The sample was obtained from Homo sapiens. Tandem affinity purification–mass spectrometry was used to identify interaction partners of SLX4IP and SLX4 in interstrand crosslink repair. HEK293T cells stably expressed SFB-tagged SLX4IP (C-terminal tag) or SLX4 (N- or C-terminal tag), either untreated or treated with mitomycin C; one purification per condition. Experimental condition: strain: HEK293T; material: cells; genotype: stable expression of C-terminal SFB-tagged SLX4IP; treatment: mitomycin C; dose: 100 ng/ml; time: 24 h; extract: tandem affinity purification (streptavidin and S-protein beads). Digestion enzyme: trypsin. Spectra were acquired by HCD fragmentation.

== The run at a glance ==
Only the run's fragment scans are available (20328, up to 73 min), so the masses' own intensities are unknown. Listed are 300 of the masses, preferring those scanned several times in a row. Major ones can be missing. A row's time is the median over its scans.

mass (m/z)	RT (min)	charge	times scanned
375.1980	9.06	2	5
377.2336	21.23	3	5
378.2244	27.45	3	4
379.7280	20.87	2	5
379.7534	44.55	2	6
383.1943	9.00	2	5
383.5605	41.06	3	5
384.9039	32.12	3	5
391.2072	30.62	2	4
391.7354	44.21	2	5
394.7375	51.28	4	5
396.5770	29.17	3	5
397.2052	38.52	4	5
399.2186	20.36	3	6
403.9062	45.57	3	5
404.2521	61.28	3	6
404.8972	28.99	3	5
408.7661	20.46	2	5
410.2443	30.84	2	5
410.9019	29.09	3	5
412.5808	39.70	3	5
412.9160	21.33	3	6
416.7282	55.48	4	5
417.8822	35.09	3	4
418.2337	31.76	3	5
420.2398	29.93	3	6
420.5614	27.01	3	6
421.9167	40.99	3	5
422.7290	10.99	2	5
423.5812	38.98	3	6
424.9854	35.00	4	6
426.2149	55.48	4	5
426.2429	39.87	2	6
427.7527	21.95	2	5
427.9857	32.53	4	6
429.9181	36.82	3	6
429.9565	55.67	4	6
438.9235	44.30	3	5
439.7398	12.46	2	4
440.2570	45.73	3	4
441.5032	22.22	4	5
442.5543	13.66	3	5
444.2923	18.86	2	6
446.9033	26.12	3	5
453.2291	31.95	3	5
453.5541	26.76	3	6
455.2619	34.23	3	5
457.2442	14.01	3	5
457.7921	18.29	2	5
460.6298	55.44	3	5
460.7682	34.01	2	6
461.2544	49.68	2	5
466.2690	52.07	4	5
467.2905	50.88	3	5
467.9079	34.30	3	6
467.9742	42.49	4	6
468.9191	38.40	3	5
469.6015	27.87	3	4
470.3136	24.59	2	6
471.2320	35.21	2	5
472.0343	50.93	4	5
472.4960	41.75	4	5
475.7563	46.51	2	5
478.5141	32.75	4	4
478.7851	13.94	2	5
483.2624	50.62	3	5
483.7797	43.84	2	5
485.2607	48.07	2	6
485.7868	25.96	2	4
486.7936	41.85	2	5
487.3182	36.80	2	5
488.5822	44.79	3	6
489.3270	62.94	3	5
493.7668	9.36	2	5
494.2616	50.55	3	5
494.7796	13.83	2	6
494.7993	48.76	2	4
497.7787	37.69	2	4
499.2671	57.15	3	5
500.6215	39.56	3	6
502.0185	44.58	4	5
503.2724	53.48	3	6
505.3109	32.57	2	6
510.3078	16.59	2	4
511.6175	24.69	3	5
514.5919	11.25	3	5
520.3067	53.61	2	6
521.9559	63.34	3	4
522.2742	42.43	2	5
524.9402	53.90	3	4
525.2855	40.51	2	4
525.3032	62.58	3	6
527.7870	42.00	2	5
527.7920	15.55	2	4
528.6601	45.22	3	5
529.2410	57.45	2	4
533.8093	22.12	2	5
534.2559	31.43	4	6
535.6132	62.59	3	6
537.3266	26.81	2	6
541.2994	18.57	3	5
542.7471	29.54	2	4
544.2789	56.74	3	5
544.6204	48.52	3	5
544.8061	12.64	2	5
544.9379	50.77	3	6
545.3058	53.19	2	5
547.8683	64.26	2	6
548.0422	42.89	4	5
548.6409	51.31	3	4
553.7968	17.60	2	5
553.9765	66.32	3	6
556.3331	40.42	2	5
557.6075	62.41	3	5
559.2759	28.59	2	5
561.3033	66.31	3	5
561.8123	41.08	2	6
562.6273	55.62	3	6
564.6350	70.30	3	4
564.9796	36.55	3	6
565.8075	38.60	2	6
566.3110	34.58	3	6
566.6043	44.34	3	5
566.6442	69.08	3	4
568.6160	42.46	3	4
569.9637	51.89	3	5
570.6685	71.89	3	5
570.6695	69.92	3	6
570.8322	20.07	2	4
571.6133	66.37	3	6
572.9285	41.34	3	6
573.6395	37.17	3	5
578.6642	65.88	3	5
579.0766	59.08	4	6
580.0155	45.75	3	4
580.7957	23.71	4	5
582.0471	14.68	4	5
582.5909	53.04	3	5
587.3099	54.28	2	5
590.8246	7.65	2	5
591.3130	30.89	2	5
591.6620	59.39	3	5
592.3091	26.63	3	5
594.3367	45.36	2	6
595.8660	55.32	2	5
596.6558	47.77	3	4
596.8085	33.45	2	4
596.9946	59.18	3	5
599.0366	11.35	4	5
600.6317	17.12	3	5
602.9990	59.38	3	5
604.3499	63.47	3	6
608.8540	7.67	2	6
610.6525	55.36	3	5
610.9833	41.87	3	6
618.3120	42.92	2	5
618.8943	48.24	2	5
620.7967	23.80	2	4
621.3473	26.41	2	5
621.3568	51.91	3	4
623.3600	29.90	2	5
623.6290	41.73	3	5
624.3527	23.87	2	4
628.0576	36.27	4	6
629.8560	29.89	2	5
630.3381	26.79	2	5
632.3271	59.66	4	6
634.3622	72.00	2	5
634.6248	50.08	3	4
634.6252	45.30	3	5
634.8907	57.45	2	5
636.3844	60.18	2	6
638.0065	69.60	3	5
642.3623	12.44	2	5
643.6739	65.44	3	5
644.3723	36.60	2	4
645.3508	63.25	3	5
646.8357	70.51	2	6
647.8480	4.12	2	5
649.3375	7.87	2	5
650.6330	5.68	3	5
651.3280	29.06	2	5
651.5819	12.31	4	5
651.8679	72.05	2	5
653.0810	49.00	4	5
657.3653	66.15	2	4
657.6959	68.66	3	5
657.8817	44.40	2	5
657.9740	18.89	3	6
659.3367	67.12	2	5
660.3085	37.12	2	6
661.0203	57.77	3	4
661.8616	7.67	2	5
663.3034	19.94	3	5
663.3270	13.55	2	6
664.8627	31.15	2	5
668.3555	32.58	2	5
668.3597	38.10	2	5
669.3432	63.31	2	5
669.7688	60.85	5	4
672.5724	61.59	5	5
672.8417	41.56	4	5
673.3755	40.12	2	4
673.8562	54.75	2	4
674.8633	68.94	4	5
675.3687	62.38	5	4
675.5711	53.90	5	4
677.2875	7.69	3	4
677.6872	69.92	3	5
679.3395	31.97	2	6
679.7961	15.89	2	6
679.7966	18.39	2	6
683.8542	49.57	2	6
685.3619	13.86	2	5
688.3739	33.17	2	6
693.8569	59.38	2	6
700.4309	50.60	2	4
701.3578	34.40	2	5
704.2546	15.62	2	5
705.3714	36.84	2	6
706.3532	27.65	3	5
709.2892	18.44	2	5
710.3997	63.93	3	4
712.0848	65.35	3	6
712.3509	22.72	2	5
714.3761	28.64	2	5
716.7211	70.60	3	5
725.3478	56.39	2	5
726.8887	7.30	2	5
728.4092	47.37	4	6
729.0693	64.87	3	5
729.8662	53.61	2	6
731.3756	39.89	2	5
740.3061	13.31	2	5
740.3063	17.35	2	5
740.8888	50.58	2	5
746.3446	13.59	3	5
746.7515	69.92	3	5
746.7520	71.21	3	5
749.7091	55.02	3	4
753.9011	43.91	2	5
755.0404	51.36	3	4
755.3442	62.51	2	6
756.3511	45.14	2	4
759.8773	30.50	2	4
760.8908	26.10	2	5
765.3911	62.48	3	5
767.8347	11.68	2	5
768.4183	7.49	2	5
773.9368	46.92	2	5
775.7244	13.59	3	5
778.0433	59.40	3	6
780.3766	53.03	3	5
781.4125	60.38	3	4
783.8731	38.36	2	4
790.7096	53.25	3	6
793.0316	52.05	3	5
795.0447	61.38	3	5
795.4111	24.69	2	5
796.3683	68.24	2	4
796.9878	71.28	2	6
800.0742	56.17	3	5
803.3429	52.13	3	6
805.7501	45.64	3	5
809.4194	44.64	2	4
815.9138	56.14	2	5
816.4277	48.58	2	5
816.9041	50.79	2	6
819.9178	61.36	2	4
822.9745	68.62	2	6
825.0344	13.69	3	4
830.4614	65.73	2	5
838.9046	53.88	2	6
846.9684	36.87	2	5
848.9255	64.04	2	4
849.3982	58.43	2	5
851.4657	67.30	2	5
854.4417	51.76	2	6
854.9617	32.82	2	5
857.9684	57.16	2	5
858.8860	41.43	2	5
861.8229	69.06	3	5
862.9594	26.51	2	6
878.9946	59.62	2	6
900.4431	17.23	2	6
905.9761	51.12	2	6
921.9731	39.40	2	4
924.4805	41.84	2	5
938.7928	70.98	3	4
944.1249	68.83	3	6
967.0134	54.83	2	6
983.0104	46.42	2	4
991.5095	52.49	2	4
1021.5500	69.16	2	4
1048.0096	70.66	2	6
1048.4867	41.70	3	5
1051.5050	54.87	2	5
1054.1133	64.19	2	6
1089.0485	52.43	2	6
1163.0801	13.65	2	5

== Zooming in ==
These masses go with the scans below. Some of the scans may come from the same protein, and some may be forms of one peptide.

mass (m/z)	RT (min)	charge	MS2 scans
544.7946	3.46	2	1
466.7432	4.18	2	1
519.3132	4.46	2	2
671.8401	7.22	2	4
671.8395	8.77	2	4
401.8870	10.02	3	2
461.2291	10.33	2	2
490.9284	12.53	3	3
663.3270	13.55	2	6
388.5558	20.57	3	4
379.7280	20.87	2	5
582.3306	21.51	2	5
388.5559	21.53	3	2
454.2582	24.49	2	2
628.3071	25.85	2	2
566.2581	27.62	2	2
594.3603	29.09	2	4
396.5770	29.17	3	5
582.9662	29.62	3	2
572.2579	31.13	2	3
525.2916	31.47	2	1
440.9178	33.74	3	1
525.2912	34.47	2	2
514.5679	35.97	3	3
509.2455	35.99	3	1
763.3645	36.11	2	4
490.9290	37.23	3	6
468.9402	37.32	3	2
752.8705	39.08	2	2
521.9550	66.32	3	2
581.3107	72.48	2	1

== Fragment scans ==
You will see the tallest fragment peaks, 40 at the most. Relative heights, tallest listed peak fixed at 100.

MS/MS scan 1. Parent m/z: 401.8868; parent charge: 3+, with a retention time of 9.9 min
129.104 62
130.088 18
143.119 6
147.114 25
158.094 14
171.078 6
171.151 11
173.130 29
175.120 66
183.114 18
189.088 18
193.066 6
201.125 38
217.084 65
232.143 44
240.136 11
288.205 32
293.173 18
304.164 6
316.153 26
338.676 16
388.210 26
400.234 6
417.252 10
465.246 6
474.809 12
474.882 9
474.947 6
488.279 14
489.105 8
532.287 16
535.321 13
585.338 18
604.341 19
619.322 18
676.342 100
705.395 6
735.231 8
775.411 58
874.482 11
Marked peaks: y1 +R (175.120) | y2 +G (232.143) | y5 +GKD (532.287) | y6 +S (619.322) | y7 +G (676.342) | y7(2+) (338.676) | y8 +V (775.411) | y8(2+) (388.210) | y9 +V (874.482) | b2 +LS (201.125) | y1-17 (158.094) | b2-18 (183.114) | a2 (173.130) | int(SE-28) (189.088) | int(SE) (217.084) | int(SEV) (316.153)
Best candidate: LSEVVGSGKDGR
Confidence in the match: almost certain, 99%
Source protein: Lipoamide acyltransferase component of branched-chain alpha-keto acid dehydrogenase complex, mitochondrial (DBT, P11182)

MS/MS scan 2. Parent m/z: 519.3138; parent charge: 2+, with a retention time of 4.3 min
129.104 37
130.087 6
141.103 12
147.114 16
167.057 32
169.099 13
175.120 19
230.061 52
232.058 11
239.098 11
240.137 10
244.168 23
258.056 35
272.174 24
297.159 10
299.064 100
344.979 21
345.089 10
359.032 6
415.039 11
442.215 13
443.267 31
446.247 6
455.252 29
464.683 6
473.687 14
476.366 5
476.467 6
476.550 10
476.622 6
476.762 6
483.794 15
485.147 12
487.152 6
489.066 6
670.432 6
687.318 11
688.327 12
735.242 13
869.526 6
Marked peaks: y1 +K (147.114) | y4 +PAQ (443.267) | y6 +KV (670.432) | y8 +AQ (869.526) | y9(2+) +P (483.794) | b2 +AP (169.099) | b3 +A (240.137) | y1-18 (129.104) | y1-17 (130.087) | a2 (141.103)
Best candidate: APAQKVPAQK
Confidence in the match: almost certain, 99%
Source protein: Large ribosomal subunit protein eL14 (RPL14, P50914)

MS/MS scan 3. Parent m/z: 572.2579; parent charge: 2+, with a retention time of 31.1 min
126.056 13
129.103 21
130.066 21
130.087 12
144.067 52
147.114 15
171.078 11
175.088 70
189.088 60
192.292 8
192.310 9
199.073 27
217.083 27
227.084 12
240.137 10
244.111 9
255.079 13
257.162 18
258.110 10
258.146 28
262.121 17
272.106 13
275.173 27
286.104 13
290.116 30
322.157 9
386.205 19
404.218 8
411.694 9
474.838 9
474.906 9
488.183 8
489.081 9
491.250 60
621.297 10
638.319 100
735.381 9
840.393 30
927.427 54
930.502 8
Marked peaks: y1 +K (147.114) | y2 +Q (275.173) | y3 +E (404.218) | y4 +S (491.250) | y5 +F (638.319) | y6 +W[Oxidation] (840.393) | y7 +S (927.427) | b2 +DT (217.083) | y1-18 (129.103) | y1-17 (130.087) | y2-18 (257.162) | y2-17 (258.146) | y3-18 (386.205) | y5-17 (621.297) | y6-18(2+) (411.694) | b2-18 (199.073) | b3-18 (286.104) | b4-18 (488.183) | a2 (189.088) | int(EQ) (258.110) | int(SW[Oxidation]-28) (262.121) | int(SW[Oxidation]-18) (272.106) | int(SW[Oxidation]) (290.116)
Best candidate: DTSW[Oxidation]FSEQK
Confidence in the match: highly likely, 90%
Source protein: Protein SLX4IP (SLX4IP, Q5VYV7)

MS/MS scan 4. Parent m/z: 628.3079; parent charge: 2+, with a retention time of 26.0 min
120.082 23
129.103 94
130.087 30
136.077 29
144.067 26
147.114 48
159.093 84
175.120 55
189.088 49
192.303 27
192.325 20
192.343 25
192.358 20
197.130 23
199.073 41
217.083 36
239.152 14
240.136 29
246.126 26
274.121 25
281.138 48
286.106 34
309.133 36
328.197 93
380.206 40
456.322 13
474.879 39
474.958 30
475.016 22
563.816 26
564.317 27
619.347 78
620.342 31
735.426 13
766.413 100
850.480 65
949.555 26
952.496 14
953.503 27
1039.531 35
Relative to scan 3, this peptide measures about 112.10 Da heavier. Shared peaks include that scan's b2 and y1. Moved by the same mass: scan 3's y6 to 952.496 (y7 here), y7 to 1039.531 (y8 here).
Marked peaks: y1 +K (147.114) | y5 (619.347) | y6 +F (766.413) | y7 +W (952.496) | y8 +S (1039.531) | b2 +DT (217.083) | y1-18 (129.103) | y1-17 (130.087) | b2-18 (199.073) | b3-18 (286.106) | a2 (189.088) | F immonium (120.082) | W immonium (159.093)
Best candidate: DTSWFSEQKK
Confidence in the match: almost certain, 99%
Source protein: Protein SLX4IP (SLX4IP, Q5VYV7)

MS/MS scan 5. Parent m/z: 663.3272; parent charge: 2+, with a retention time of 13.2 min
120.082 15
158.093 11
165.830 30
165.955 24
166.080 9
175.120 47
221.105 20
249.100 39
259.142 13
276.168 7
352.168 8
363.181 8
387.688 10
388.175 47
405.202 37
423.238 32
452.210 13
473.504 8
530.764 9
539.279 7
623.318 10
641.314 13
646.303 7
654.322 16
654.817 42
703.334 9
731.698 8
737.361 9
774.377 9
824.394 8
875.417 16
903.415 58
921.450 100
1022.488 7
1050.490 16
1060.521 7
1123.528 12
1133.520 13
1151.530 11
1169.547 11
Marked peaks: y1 +R (175.120) | y2 +T (276.168) | y3 +F (423.238) | y5 +AE (623.318) | y6 +N (737.361) | y7 +S (824.394) | y8 +P (921.450) | y9(2+) +R (539.279) | b2 +[Gln->pyro-Glu]-QH (249.100) | b3 +R (405.202) | b6 +PSN (703.334) | b6(2+) (352.168) | b7 +A (774.377) | b7(2+) (387.688) | b8 +E (903.415) | b8(2+) (452.210) | b9 +F (1050.490) | b10 +T (1151.530) | y1-17 (158.093) | y2-17 (259.142) | y9-17 (1060.521) | y9-17(2+) (530.764) | b3-17 (388.175) | b10-18 (1133.520) | a2 (221.105) | a8 (875.417) | a9 (1022.488) | p-18(2+) (654.322) | p-17(2+) (654.817) | F immonium (120.082)
Best candidate: [Gln->pyro-Glu]-QHRPSNAEFTR
Confidence in the match: almost certain, 99%
Source protein: Protein SLX4IP (SLX4IP, Q5VYV7)

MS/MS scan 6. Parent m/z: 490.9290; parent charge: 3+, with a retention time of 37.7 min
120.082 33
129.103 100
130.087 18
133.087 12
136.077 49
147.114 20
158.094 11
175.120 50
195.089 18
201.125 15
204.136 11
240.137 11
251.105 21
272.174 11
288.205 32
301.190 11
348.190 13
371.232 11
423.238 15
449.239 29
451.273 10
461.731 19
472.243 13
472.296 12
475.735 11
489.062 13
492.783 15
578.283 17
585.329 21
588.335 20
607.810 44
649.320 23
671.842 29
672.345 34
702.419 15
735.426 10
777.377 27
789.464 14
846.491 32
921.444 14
Relative to scan 5, this peptide measures about 145.13 Da heavier. Recurring here: that scan's y1, y3 and y8.
Marked peaks: y1 +R (175.120) | y3 +FT (423.238) | y8 (921.444) | y10(2+) +HR (607.810) | y11(2+) +Q (671.842) | y1-17 (158.094) | b2-17 (240.137) | F immonium (120.082) | y11(2+) iso1 (672.345)
Best candidate: KQHRPSNAEFTR
Confidence in the match: highly likely, 90%
Source protein: Protein SLX4IP (SLX4IP, Q5VYV7)

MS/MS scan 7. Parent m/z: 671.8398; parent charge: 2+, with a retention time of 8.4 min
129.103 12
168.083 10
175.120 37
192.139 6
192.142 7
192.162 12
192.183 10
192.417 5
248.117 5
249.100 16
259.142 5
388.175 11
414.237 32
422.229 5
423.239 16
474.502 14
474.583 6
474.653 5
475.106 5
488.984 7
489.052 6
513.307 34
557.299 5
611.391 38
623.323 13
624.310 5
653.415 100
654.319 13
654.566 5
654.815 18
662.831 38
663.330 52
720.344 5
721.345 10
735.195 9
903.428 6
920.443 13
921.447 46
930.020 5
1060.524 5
Compared with scan 5, the neutral mass is about 17.03 Da heavier. Shared peaks include that scan's y1, y3, y5 and y8. Shifted by that mass: scan 5's b3 to 422.229, b8 to 920.443.
Marked peaks: y1 +R (175.120) | y3 +FT (423.239) | y5 +AE (623.323) | y8 +PSN (921.447) | b3 +QHR (422.229) | b8 (920.443) | y2-17 (259.142) | y6-17 (720.344) | y8-18 (903.428) | y9-17 (1060.524) | b2-18 (248.117) | b2-17 (249.100) | p-18(2+) (662.831) | p-17(2+) (663.330)
Best candidate: QHRPSNAEFTR
Confidence in the match: highly likely, 90%
Source protein: Protein SLX4IP (SLX4IP, Q5VYV7)

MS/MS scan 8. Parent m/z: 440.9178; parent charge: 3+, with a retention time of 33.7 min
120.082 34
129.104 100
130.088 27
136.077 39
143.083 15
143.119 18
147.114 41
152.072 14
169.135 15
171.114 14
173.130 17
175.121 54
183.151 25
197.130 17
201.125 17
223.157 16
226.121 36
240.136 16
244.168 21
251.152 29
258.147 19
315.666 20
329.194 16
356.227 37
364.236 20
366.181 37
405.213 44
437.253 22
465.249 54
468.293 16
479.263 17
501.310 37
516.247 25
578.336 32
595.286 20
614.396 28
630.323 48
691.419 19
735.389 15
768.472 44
Marked peaks: y1 +K (147.114) | y4 +GSN (405.213) | y6 +PQ (630.323) | y6(2+) (315.666) | b4 (465.249) | b5 +I (578.336) | b6 +L (691.419) | y1-18 (129.104) | y1-17 (130.088) | y5-17 (516.247) | a4 (437.253) | int(LHI) (364.236) | int(DLH) (366.181) | int(DLHI) (479.263)
Best candidate: VDLHILPQGSNK
Confidence in the match: highly likely, 90%
Source protein: Protein SLX4IP (SLX4IP, Q5VYV7)

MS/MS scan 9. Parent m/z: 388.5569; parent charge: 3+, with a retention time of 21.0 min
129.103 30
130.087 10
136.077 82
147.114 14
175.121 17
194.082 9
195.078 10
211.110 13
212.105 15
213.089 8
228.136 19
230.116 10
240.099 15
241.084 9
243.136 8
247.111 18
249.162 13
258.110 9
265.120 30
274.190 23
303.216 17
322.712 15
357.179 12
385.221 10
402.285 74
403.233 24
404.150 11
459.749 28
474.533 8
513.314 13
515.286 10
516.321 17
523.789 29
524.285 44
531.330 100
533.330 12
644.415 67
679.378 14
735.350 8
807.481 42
Marked peaks: y1 +K (147.114) | y2 +R (303.216) | y3 +V (402.285) | y4 +E (531.330) | y5 +L (644.415) | y5(2+) (322.712) | y6 +Y (807.481) | b2 +VQ (228.136) | b3 +E (357.179) | y1-18 (129.103) | y1-17 (130.087) | y4-18 (513.314) | y8-18(2+) (523.789) | y8-17(2+) (524.285) | b2-17 (211.110) | int(QE-28) (230.116) | int(QE-18) (240.099) | int(LE) (243.136) | int(QE) (258.110) | int(EVR) (385.221) | Y immonium (136.077)
Best candidate: VQEYLEVRK
Confidence in the match: almost certain, 99%
Source protein: Protein SLX4IP (SLX4IP, Q5VYV7)

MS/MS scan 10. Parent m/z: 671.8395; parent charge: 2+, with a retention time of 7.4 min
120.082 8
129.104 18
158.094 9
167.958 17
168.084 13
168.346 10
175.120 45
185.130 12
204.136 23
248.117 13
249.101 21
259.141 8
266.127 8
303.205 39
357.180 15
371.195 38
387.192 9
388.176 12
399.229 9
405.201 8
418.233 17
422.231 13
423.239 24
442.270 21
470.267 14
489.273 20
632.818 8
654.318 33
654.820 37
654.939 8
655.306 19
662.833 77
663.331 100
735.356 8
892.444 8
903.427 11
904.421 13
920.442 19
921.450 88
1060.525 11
Same precursor as scan 7. Shared peaks include that scan's b3, b8, y1, y3 and y8.
Marked peaks: y1 +R (175.120) | y3 +FT (423.239) | y8 (921.450) | b2 +QH (266.127) | b3 +R (422.231) | b8 (920.442) | y1-17 (158.094) | y2-17 (259.141) | y8-17 (904.421) | y9-17 (1060.525) | b2-18 (248.117) | b2-17 (249.101) | b3-17 (405.201) | a8 (892.444) | p-18(2+) (662.833) | p-17(2+) (663.331) | F immonium (120.082)
Best candidate: QHRPSNAEFTR
Confidence in the match: highly likely, 90%
Source protein: Protein SLX4IP (SLX4IP, Q5VYV7)

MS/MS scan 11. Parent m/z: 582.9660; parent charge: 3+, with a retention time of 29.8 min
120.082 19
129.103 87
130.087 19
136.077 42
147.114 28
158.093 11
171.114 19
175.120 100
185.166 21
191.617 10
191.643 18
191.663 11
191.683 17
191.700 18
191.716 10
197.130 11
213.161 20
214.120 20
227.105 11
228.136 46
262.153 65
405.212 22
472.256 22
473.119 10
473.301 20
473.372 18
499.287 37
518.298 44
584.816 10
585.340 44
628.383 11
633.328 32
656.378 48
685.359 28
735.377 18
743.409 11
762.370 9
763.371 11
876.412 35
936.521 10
Marked peaks: y1 +R (175.120) | y3 +TE (405.212) | y4 +L (518.298) | y5 +D (633.328) | y6 +E (762.370) | y7 +N (876.412) | b4 (472.256) | b5 +L (585.340) | b6 +A (656.378) | b7 +S (743.409) | y1-17 (158.093) | a6 (628.383)
Best candidate: SRDLLASQNEDLTER
Confidence in the match: almost certain, 99%
Source protein: Protein SLX4IP (SLX4IP, Q5VYV7)

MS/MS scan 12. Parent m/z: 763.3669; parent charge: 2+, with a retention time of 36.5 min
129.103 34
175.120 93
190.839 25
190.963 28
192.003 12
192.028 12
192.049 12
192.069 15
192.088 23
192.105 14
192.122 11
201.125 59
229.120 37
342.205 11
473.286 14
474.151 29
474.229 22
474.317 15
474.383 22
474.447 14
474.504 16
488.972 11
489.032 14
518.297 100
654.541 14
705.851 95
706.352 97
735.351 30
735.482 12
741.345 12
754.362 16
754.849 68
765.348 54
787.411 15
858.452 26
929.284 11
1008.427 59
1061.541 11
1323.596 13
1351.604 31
Marked peaks: nothing assigned
Best candidate: none found

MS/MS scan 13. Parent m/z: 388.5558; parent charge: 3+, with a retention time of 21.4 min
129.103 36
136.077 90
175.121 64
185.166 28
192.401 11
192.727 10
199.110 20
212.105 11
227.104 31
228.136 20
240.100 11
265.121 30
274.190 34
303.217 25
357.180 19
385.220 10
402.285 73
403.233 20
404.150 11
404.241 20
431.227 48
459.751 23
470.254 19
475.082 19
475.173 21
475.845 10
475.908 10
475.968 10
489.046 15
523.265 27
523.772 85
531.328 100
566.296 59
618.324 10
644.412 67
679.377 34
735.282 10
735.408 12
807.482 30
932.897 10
Same precursor as scan 9 and at about the same time. Recurring here: scan 9's b2, b3, y2, y3, y4, y5 and y6.
Marked peaks: y2 +RK (303.217) | y3 +V (402.285) | y4 +E (531.328) | y5 +L (644.412) | y6 +Y (807.482) | y6(2+) (404.241) | b2 +VQ (228.136) | b3 +E (357.180) | y1-18 (129.103) | int(EVR) (385.220) | Y immonium (136.077)
Best candidate: VQEYLEVRK
Confidence in the match: almost certain, 99%
Source protein: Protein SLX4IP (SLX4IP, Q5VYV7)

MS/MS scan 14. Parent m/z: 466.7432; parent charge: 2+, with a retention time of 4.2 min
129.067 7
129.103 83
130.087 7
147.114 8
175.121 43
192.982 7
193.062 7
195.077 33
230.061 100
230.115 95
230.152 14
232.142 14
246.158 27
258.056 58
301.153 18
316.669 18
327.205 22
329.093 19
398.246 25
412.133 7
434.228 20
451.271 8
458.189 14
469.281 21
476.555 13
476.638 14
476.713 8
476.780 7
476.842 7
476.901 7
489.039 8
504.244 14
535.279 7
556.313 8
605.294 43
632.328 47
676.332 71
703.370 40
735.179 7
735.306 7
Marked peaks: y4 (434.228) | y5 +T (535.279) | y6 +P (632.328) | y6(2+) (316.669) | y7 +A (703.370) | b2 +TQ (230.115) | b3 +A (301.153) | int(PTK) (327.205) | int(APTK) (398.246)
Best candidate: TQAPTKASE
Confidence in the match: almost certain, 99%
Source protein: Large ribosomal subunit protein eL29 (RPL29, P47914)

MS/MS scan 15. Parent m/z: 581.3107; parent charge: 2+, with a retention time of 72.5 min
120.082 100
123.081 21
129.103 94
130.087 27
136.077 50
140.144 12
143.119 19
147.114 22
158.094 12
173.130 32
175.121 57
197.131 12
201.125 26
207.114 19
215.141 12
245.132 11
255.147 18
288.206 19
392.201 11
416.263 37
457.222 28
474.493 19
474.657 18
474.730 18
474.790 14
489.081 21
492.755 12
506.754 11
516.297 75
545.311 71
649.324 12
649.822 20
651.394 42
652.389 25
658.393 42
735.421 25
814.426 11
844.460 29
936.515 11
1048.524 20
Marked peaks: y1 +K (147.114) | y5 (651.394) | y6 +M[Dioxidation] (814.426) | y8 +SF (1048.524) | b2 +LS (201.125) | y1-18 (129.103) | y1-17 (130.087) | a2 (173.130) | int(PFF) (392.201) | F immonium (120.082)
Best candidate: LSFM[Dioxidation]PFFLK
Confidence in the match: highly likely, 90%
Source protein: Lipoamide acyltransferase component of branched-chain alpha-keto acid dehydrogenase complex, mitochondrial (DBT, P11182)

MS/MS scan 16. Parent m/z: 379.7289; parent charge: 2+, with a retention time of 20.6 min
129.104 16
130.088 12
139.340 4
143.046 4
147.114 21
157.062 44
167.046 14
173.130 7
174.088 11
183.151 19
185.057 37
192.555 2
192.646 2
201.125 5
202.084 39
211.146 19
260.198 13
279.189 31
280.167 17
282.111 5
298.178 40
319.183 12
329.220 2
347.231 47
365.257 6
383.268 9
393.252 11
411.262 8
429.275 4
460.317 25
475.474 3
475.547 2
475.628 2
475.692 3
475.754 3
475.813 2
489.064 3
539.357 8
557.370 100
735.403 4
Marked peaks: y1 +K (147.114) | y2 +L (260.198) | y3 +S (347.231) | y4 +L (460.317) | y5 +P (557.370) | y5(2+) (279.189) | b2 +SN (202.084) | y1-18 (129.104) | y1-17 (130.088) | y3-18 (329.220) | y5-18 (539.357) | b2-17 (185.057) | b3-17 (282.111) | a2 (174.088) | int(LS-28) (173.130) | int(PL-28) (183.151) | int(LS) (201.125) | int(PL) (211.146) | int(PLS-18) (280.167) | int(PLS) (298.178) | int(PLSL) (411.262)
Best candidate: SNPLSLK
Confidence in the match: highly likely, 90%
Source protein: Protein SLX4IP (SLX4IP, Q5VYV7)

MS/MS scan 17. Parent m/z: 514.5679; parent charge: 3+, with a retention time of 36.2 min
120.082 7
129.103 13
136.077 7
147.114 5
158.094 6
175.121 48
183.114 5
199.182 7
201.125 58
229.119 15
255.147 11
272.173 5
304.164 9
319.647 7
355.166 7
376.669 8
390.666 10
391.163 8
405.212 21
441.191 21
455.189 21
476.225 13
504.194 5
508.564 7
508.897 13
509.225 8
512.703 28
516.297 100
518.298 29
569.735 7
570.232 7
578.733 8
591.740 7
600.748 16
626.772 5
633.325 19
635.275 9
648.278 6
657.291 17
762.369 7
Against scan 11, this peptide measures about 205.19 Da lighter. The peaks in common include scan 11's y1, y3, y4 and y5.
Marked peaks: y1 +R (175.121) | y2 +E (304.164) | y3 +T (405.212) | y4 +L (518.298) | y5 +D (633.325) | y10(2+) (600.748) | y11(2+) +L (657.291) | y12(3+) +L (476.225) | b2 +DL (229.119) | y1-17 (158.094) | y8-18(2+) (512.703) | y10-18(2+) (591.740) | a2 (201.125) | p-18(3+) (508.564) | p-17(3+) (508.897)
Best candidate: DLLASQNEDLTER, carrying a calcium ion in place of two protons (+37.947 Da) at an undetermined site
Confidence in the match: highly likely, 90%
Source protein: Protein SLX4IP (SLX4IP, Q5VYV7)

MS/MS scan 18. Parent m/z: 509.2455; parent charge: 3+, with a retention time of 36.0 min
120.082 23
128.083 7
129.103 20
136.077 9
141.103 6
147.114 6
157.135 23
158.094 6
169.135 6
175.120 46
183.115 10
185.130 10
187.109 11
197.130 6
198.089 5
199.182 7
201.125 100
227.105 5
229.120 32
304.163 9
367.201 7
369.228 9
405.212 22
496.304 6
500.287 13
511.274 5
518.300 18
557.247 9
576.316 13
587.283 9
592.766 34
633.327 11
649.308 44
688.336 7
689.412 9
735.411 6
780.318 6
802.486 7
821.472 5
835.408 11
Compared with scan 17, this peptide measures about 15.97 Da lighter. Shared peaks include scan 17's b2, y1, y2, y3, y4 and y5. Shifted by that mass, divided by the ion's charge: scan 17's y10(2+) to 592.766, y11(2+) to 649.308.
Marked peaks: y1 +R (175.120) | y2 +E (304.163) | y3 +T (405.212) | y4 +L (518.300) | y5 +D (633.327) | y9(2+) (557.247) | y10(2+) +A (592.766) | y11(2+) +L (649.308) | b2 +DL (229.120) | y1-17 (158.094) | y4-18 (500.287) | a2 (201.125) | int(LA-28) (157.135) | int(LA) (185.130)
Best candidate: DLLASQNEDLTER and a sodium ion in place of a proton (+21.982 Da), position not fixed by the fragments
Confidence in the match: highly likely, 90%
Source protein: Protein SLX4IP (SLX4IP, Q5VYV7)

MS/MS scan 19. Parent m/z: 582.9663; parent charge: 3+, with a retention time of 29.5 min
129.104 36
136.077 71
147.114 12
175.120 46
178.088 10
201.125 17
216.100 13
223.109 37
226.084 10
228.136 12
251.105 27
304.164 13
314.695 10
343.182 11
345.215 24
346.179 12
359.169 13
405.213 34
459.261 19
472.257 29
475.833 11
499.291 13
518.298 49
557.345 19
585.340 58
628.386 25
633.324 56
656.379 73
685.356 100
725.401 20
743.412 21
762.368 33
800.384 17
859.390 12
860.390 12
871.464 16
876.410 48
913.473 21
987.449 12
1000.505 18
Same precursor as scan 11 and at about the same time. Recurring here: that scan's b6, b7, y1, y3, y4, y5, y6 and y7.
Marked peaks: y1 +R (175.120) | y2 +E (304.164) | y3 +T (405.213) | y4 +L (518.298) | y5 +D (633.324) | y6 +E (762.368) | y7 +N (876.410) | b3 +SRD (359.169) | b4 +L (472.257) | b5 +L (585.340) | b6 +A (656.379) | b7 +S (743.412) | b8 +Q (871.464) | y7-17 (859.390) | y8-17 (987.449) | b7-18 (725.401) | a5 (557.345) | a6 (628.386) | int(SQ) (216.100) | y7-17 iso1 (860.390)
Best candidate: SRDLLASQNEDLTER
Confidence in the match: almost certain, 99%
Source protein: Protein SLX4IP (SLX4IP, Q5VYV7)

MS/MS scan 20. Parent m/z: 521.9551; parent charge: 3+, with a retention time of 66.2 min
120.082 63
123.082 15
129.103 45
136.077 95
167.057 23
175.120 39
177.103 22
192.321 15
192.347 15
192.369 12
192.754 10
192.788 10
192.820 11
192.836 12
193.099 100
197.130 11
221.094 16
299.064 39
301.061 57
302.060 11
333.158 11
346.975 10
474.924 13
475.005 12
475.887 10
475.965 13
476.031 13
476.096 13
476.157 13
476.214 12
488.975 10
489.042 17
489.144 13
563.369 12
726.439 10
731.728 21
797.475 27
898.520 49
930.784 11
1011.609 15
Marked peaks: y1 +R (175.120) | y4 +FLK (563.369) | y5 +Y (726.439) | y6 +A (797.475) | y7 +T (898.520) | y8 +I (1011.609) | b2 +GY (221.094) | a2 (193.099) | int(GFQ) (333.158) | F immonium (120.082) | Y immonium (136.077)
Best candidate: GYGFQITAYFLKR
Confidence in the match: almost certain, 99%
Source protein: Protein SLX4IP (SLX4IP, Q5VYV7)

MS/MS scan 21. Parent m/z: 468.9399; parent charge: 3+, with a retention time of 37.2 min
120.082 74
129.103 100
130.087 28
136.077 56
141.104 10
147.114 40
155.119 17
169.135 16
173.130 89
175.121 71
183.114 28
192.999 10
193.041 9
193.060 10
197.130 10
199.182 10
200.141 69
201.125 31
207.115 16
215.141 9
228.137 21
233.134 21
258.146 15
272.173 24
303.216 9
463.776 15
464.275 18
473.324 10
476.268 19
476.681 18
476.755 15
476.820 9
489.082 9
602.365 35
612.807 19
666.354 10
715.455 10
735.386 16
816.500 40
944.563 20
Marked peaks: y1 +R (175.121) | y2 +K (303.216) | y4 +AV (473.324) | y5 +E (602.365) | y6 +L (715.455) | y7 +T (816.500) | y8 +Q (944.563) | b2 +SL (201.125) | y8-18(2+) (463.776) | y8-17(2+) (464.275) | b2-18 (183.114) | a2 (173.130)
Best candidate: SLM[Oxidation]IQTLEAVKR
Confidence in the match: almost certain, 99%
Source protein: Small ribosomal subunit protein uS7m (MRPS7, Q9Y2R9)

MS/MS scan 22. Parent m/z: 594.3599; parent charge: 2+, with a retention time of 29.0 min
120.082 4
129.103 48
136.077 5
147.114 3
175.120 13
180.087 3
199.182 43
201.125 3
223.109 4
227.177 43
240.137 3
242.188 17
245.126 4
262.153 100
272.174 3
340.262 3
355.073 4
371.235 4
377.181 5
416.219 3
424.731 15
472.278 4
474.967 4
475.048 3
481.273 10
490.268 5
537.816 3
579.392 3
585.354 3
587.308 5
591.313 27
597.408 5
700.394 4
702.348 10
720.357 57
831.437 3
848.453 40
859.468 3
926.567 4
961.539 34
Marked peaks: y1 +R (175.120) | y2 +S (262.153) | y3 +D (377.181) | y4 +I (490.268) | y5 +T (591.313) | y6 +E (720.357) | y7 +K (848.453) | y7(2+) (424.731) | y8 +L (961.539) | y8(2+) (481.273) | y9(2+) +L (537.816) | b2 +LL (227.177) | b3 +L (340.262) | b8 (926.567) | y2-17 (245.126) | y6-18 (702.348) | y7-17(2+) (416.219) | b5-18 (579.392) | a2 (199.182) | p-18(2+) (585.354) | int(LK) (242.188) | int(LKE) (371.235) | int(LKET) (472.278)
Best candidate: LLLKETIDSR
Confidence in the match: almost certain, 99%
Source protein: Protein SLX4IP (SLX4IP, Q5VYV7)

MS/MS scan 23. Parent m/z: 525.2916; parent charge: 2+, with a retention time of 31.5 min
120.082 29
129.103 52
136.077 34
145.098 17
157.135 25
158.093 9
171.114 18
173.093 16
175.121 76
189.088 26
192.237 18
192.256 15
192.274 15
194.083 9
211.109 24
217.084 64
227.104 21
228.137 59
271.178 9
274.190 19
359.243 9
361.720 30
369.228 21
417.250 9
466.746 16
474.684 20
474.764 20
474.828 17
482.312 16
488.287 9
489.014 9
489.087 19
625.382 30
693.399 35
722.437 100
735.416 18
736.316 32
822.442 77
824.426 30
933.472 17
Relative to scan 13, this peptide measures about 114.08 Da lighter. Recurring here: that scan's b2. Moved by the same mass: scan 13's y4 to 417.250 (y3 here), y6 to 693.399 (y5 here).
Marked peaks: y1 +R (175.121) | y2 +V (274.190) | y3 +E[Methyl] (417.250) | y5 +YL (693.399) | y6 +E (822.442) | b2 +VQ (228.137) | y1-17 (158.093) | y7-17 (933.472) | y7-18(2+) (466.746) | b2-17 (211.109) | Y immonium (136.077)
Best candidate: VQEYLE[Methyl]VR
Confidence in the match: highly likely, 90%
Source protein: Protein SLX4IP (SLX4IP, Q5VYV7)

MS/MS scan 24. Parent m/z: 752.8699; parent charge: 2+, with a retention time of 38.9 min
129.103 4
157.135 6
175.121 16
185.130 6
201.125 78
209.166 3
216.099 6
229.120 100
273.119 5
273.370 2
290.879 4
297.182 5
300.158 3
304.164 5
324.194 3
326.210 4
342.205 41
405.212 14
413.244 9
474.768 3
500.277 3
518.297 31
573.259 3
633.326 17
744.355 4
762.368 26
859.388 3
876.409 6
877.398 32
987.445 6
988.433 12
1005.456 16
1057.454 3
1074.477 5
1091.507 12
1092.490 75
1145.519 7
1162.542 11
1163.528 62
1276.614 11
Compared with scan 18, the neutral mass is about 20.99 Da lighter. The peaks in common include scan 18's b2, y1, y2, y3, y4 and y5.
Marked peaks: y1 +R (175.121) | y2 +E (304.164) | y3 +T (405.212) | y4 +L (518.297) | y5 +D (633.326) | y6 +E (762.368) | y7 +N[Deamidated] (877.398) | y8 +Q (1005.456) | y9 +S (1092.490) | y10 +A (1163.528) | y11 +L (1276.614) | b2 +DL (229.120) | b3 +L (342.205) | b4 +A (413.244) | b5 +S (500.277) | y7-18 (859.388) | y8-17 (988.433) | y9-18 (1074.477) | y10-18 (1145.519) | y10-18(2+) (573.259) | b3-18 (324.194) | a2 (201.125) | p-17(2+) (744.355) | int(LA-28) (157.135) | int(LA) (185.130) | int(SQ) (216.099)
Best candidate: DLLASQN[Deamidated]EDLTER
Confidence in the match: almost certain, 98%
Source protein: Protein SLX4IP (SLX4IP, Q5VYV7)

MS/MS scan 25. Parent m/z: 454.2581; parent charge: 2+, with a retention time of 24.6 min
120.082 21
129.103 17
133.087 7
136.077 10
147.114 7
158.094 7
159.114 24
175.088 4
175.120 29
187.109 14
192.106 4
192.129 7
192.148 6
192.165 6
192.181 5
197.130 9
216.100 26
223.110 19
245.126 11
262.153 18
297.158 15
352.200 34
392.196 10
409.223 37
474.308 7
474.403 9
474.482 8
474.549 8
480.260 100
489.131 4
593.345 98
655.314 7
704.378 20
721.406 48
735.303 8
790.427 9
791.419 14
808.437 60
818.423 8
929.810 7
Marked peaks: y1 +R (175.120) | y2 +S (262.153) | y3 +F (409.223) | y4 +A (480.260) | y5 +L (593.345) | y6 +Q (721.406) | y7 +S (808.437) | b2 +VS (187.109) | y1-17 (158.094) | y2-17 (245.126) | y3-17 (392.196) | y6-17 (704.378) | y6-18(2+) (352.200) | y7-18 (790.427) | y7-17 (791.419) | b3-18 (297.158) | a2 (159.114) | int(SQ) (216.100) | F immonium (120.082)
Best candidate: VSQLAFSR
Confidence in the match: almost certain, 99%
Source protein: Protein SLX4IP (SLX4IP, Q5VYV7)

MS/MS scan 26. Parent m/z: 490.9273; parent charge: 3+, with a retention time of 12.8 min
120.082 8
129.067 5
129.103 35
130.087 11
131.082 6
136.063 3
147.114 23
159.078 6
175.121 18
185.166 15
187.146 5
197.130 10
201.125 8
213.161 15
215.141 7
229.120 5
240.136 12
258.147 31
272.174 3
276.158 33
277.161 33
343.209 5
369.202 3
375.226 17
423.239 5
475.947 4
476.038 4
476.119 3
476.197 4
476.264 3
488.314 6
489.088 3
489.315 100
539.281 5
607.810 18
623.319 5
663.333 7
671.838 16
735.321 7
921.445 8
The same precursor as scan 6, but 25 min earlier. The peaks in common include that scan's y1, y3, y8, y10(2+) and y11(2+).
Marked peaks: y1 +R (175.121) | y3 +FT (423.239) | y5 +AE (623.319) | y8 +PSN (921.445) | y9(2+) +R (539.281) | y10(2+) +H (607.810) | y11(2+) +Q (671.838) | y11-17(2+) (663.333) | b2-17 (240.136) | F immonium (120.082)
Best candidate: KQHRPSNAEFTR
Confidence in the match: almost certain, 99%
Source protein: Protein SLX4IP (SLX4IP, Q5VYV7)

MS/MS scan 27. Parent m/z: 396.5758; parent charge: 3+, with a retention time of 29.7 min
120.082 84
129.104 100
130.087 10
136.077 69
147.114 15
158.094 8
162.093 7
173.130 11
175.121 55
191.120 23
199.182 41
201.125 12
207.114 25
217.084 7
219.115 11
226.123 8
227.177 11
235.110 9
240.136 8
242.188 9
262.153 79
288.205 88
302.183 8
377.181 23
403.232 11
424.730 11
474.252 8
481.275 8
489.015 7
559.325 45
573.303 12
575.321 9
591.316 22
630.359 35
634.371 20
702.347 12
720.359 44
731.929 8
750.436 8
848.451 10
Same neutral mass as scan 22, at another charge. Shared peaks include that scan's y1, y2, y3, y5, y6, y7, y7(2+) and y8(2+).
Marked peaks: y1 +R (175.121) | y2 +S (262.153) | y3 +D (377.181) | y5 +TI (591.316) | y6 +E (720.359) | y7 +K (848.451) | y7(2+) (424.730) | y8(2+) +L (481.275) | b2 +LL (227.177) | y1-17 (158.094) | y5-18 (573.303) | y6-18 (702.347) | a2 (199.182)
Best candidate: LLLKETIDSR
Confidence in the match: almost certain, 99%
Source protein: Protein SLX4IP (SLX4IP, Q5VYV7)

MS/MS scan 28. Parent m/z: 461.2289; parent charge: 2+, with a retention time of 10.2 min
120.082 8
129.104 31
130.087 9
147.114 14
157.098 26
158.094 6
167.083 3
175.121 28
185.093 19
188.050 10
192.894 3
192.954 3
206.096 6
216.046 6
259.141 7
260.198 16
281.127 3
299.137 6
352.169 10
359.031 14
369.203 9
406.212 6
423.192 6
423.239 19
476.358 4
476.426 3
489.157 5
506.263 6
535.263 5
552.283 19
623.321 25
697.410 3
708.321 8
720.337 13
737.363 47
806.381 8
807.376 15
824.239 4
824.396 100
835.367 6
Compared with scan 7, the neutral mass is about 421.22 Da lighter. Recurring here: scan 7's y1, y3 and y5.
Marked peaks: y1 +R (175.121) | y3 +FT (423.239) | y4 +E (552.283) | y5 +A (623.321) | y6 +N (737.363) | y7 +S (824.396) | b2 +PS (185.093) | b3 +N (299.137) | y1-17 (158.094) | y2-17 (259.141) | y3-17 (406.212) | y6-17 (720.337) | y7-18 (806.381) | y7-17 (807.376) | b2-18 (167.083) | b3-18 (281.127) | a2 (157.098) | F immonium (120.082)
Best candidate: PSNAEFTR
Confidence in the match: almost certain, 99%
Source protein: Protein SLX4IP (SLX4IP, Q5VYV7)

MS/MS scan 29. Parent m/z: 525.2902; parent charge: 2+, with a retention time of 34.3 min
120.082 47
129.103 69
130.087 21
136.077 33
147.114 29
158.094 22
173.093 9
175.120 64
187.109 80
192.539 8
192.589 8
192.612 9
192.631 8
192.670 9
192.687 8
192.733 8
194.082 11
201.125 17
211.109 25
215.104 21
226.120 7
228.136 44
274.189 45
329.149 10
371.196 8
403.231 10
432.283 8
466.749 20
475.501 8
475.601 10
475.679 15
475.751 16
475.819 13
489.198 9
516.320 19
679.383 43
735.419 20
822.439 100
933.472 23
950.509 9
The same precursor as scan 23, but 3 min later. A modification may sit on another residue here, which would move the fragments between the two sites. The peaks in common include that scan's b2, y1, y2 and y6.
Marked peaks: y1 +R (175.120) | y2 +V (274.189) | y3 +E (403.231) | y4 +L (516.320) | y5 +Y (679.383) | y6 +E[Methyl] (822.439) | y7 +Q (950.509) | y7(2+) (475.751) | b2 +VQ (228.136) | b3 +E[Methyl] (371.196) | y1-17 (158.094) | y7-17 (933.472) | y7-18(2+) (466.749) | b2-17 (211.109) | Y immonium (136.077)
Best candidate: VQE[Methyl]YLEVR
Confidence in the match: highly likely, 90%
Source protein: Protein SLX4IP (SLX4IP, Q5VYV7)

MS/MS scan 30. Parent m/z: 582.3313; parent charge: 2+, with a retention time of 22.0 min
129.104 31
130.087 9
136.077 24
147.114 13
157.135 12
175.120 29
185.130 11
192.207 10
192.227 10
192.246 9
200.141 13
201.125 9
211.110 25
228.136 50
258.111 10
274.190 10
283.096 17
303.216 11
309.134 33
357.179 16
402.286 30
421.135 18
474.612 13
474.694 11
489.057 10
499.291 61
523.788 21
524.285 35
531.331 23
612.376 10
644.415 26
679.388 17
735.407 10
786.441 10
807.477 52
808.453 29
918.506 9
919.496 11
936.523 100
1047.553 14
Same neutral mass as scan 9, at another charge. Recurring here: that scan's b2, b3, y1, y2, y3, y4, y5 and y6.
Marked peaks: y1 +K (147.114) | y2 +R (303.216) | y3 +V (402.286) | y4 +E (531.331) | y5 +L (644.415) | y6 +Y (807.477) | y7 +E (936.523) | b2 +VQ (228.136) | b3 +E (357.179) | y1-18 (129.104) | y1-17 (130.087) | y7-18 (918.506) | y7-17 (919.496) | y8-17 (1047.553) | y8-18(2+) (523.788) | y8-17(2+) (524.285) | b2-17 (211.110) | a2 (200.141) | int(QE) (258.111) | Y immonium (136.077)
Best candidate: VQEYLEVRK
Confidence in the match: almost certain, 99%
Source protein: Protein SLX4IP (SLX4IP, Q5VYV7)

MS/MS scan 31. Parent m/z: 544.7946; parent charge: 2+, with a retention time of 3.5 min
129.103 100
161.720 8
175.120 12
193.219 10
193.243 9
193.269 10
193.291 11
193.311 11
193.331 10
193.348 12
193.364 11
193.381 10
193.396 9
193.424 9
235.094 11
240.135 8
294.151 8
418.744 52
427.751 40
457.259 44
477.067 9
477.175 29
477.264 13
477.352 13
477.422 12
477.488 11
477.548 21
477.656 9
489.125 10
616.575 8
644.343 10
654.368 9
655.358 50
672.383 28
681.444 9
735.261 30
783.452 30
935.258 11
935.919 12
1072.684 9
Marked peaks: y2 +SE (235.094) | b4 (457.259) | b6 +PT (655.358) | b7 +K (783.452) | b8(2+) +A (427.751) | b8-18(2+) (418.744)
Best candidate: RTQAPTKASE
Confidence in the match: highly likely, 90%
Source protein: Large ribosomal subunit protein eL29 (RPL29, P47914)

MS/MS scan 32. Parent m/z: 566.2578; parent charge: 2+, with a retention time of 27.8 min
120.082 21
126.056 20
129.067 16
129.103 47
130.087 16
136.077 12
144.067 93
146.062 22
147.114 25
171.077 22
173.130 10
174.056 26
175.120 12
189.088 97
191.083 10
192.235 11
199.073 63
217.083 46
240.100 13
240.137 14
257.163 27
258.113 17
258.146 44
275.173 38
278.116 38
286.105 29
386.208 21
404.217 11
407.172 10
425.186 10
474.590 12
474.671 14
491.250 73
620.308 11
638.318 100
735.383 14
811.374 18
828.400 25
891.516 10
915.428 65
Compared with scan 3, this peptide measures about 12.00 Da lighter. Recurring here: scan 3's b2, y1, y2, y3, y4 and y5. Shifted by that mass: scan 3's y6 to 828.400, y7 to 915.428.
Marked peaks: y1 +K (147.114) | y2 +Q (275.173) | y3 +E (404.217) | y4 +S (491.250) | y5 +F (638.318) | y6 +W[Trp->Kynurenin] (828.400) | y7 +S (915.428) | b2 +DT (217.083) | y1-18 (129.103) | y1-17 (130.087) | y2-18 (257.163) | y2-17 (258.146) | y3-18 (386.208) | y5-18 (620.308) | y6-17 (811.374) | b2-18 (199.073) | b3-18 (286.105) | a2 (189.088) | int(SW[Trp->Kynurenin]) (278.116) | int(SW[Trp->Kynurenin]F-18) (407.172) | int(SW[Trp->Kynurenin]F) (425.186) | F immonium (120.082)
Best candidate: DTSW[Trp->Kynurenin]FSEQK
Confidence in the match: highly likely, 90%
Source protein: Protein SLX4IP (SLX4IP, Q5VYV7)

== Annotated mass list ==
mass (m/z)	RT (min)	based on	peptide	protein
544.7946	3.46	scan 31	RTQAPTKASE	RPL29
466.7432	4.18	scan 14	TQAPTKASE	RPL29
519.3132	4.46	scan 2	APAQKVPAQK	RPL14
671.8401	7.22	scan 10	QHRPSNAEFTR	SLX4IP
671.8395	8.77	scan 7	QHRPSNAEFTR	SLX4IP
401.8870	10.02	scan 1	LSEVVGSGKDGR	DBT
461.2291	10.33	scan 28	PSNAEFTR	SLX4IP
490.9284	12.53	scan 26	KQHRPSNAEFTR	SLX4IP
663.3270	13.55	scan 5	[Gln->pyro-Glu]-QHRPSNAEFTR	SLX4IP
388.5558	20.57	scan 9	VQEYLEVRK	SLX4IP
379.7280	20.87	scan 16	SNPLSLK	SLX4IP
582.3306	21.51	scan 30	VQEYLEVRK	SLX4IP
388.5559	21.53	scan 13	VQEYLEVRK	SLX4IP
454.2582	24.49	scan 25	VSQLAFSR	SLX4IP
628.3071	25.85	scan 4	DTSWFSEQKK	SLX4IP
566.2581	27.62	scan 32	DTSW[Trp->Kynurenin]FSEQK	SLX4IP
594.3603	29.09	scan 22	LLLKETIDSR	SLX4IP
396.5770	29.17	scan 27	LLLKETIDSR	SLX4IP
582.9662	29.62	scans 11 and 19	SRDLLASQNEDLTER	SLX4IP
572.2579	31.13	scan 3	DTSW[Oxidation]FSEQK	SLX4IP
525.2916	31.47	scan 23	VQEYLE[Methyl]VR	SLX4IP
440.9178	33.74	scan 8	VDLHILPQGSNK	SLX4IP
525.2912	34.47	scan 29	VQE[Methyl]YLEVR	SLX4IP
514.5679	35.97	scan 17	DLLASQNEDLTER, carrying a calcium ion in place of two protons (+37.947 Da) at an undetermined site	SLX4IP
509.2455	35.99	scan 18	DLLASQNEDLTER and a sodium ion in place of a proton (+21.982 Da), position not fixed by the fragments	SLX4IP
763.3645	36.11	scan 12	unknown	-
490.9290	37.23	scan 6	KQHRPSNAEFTR	SLX4IP
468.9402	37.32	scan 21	SLM[Oxidation]IQTLEAVKR	MRPS7
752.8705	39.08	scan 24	DLLASQN[Deamidated]EDLTER	SLX4IP
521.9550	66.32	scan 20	GYGFQITAYFLKR	SLX4IP
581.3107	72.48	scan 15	LSFM[Dioxidation]PFFLK	DBT

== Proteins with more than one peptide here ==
- Scans 1 and 15: 2 peptides of Lipoamide acyltransferase component of branched-chain alpha-keto acid dehydrogenase complex, mitochondrial (DBT, P11182). These scans cover residues 188-199 and 305-313 of its 482 residues.
- Scans 3, 4, 5, 6, 7, 8, 9, 10, 11, 13, 16, 17, 18, 19, 20, 22, 23, 24, 25, 26, 27, 28, 29, 30 and 32: 14 peptides of Protein SLX4IP (SLX4IP, Q5VYV7). These scans cover residues 17-38, 43-92 and 118-138 of its 408 residues.
- Scans 14 and 31: 2 peptides of Large ribosomal subunit protein eL29 (RPL29, P47914). These scans cover residues 150-159 of its 159 residues.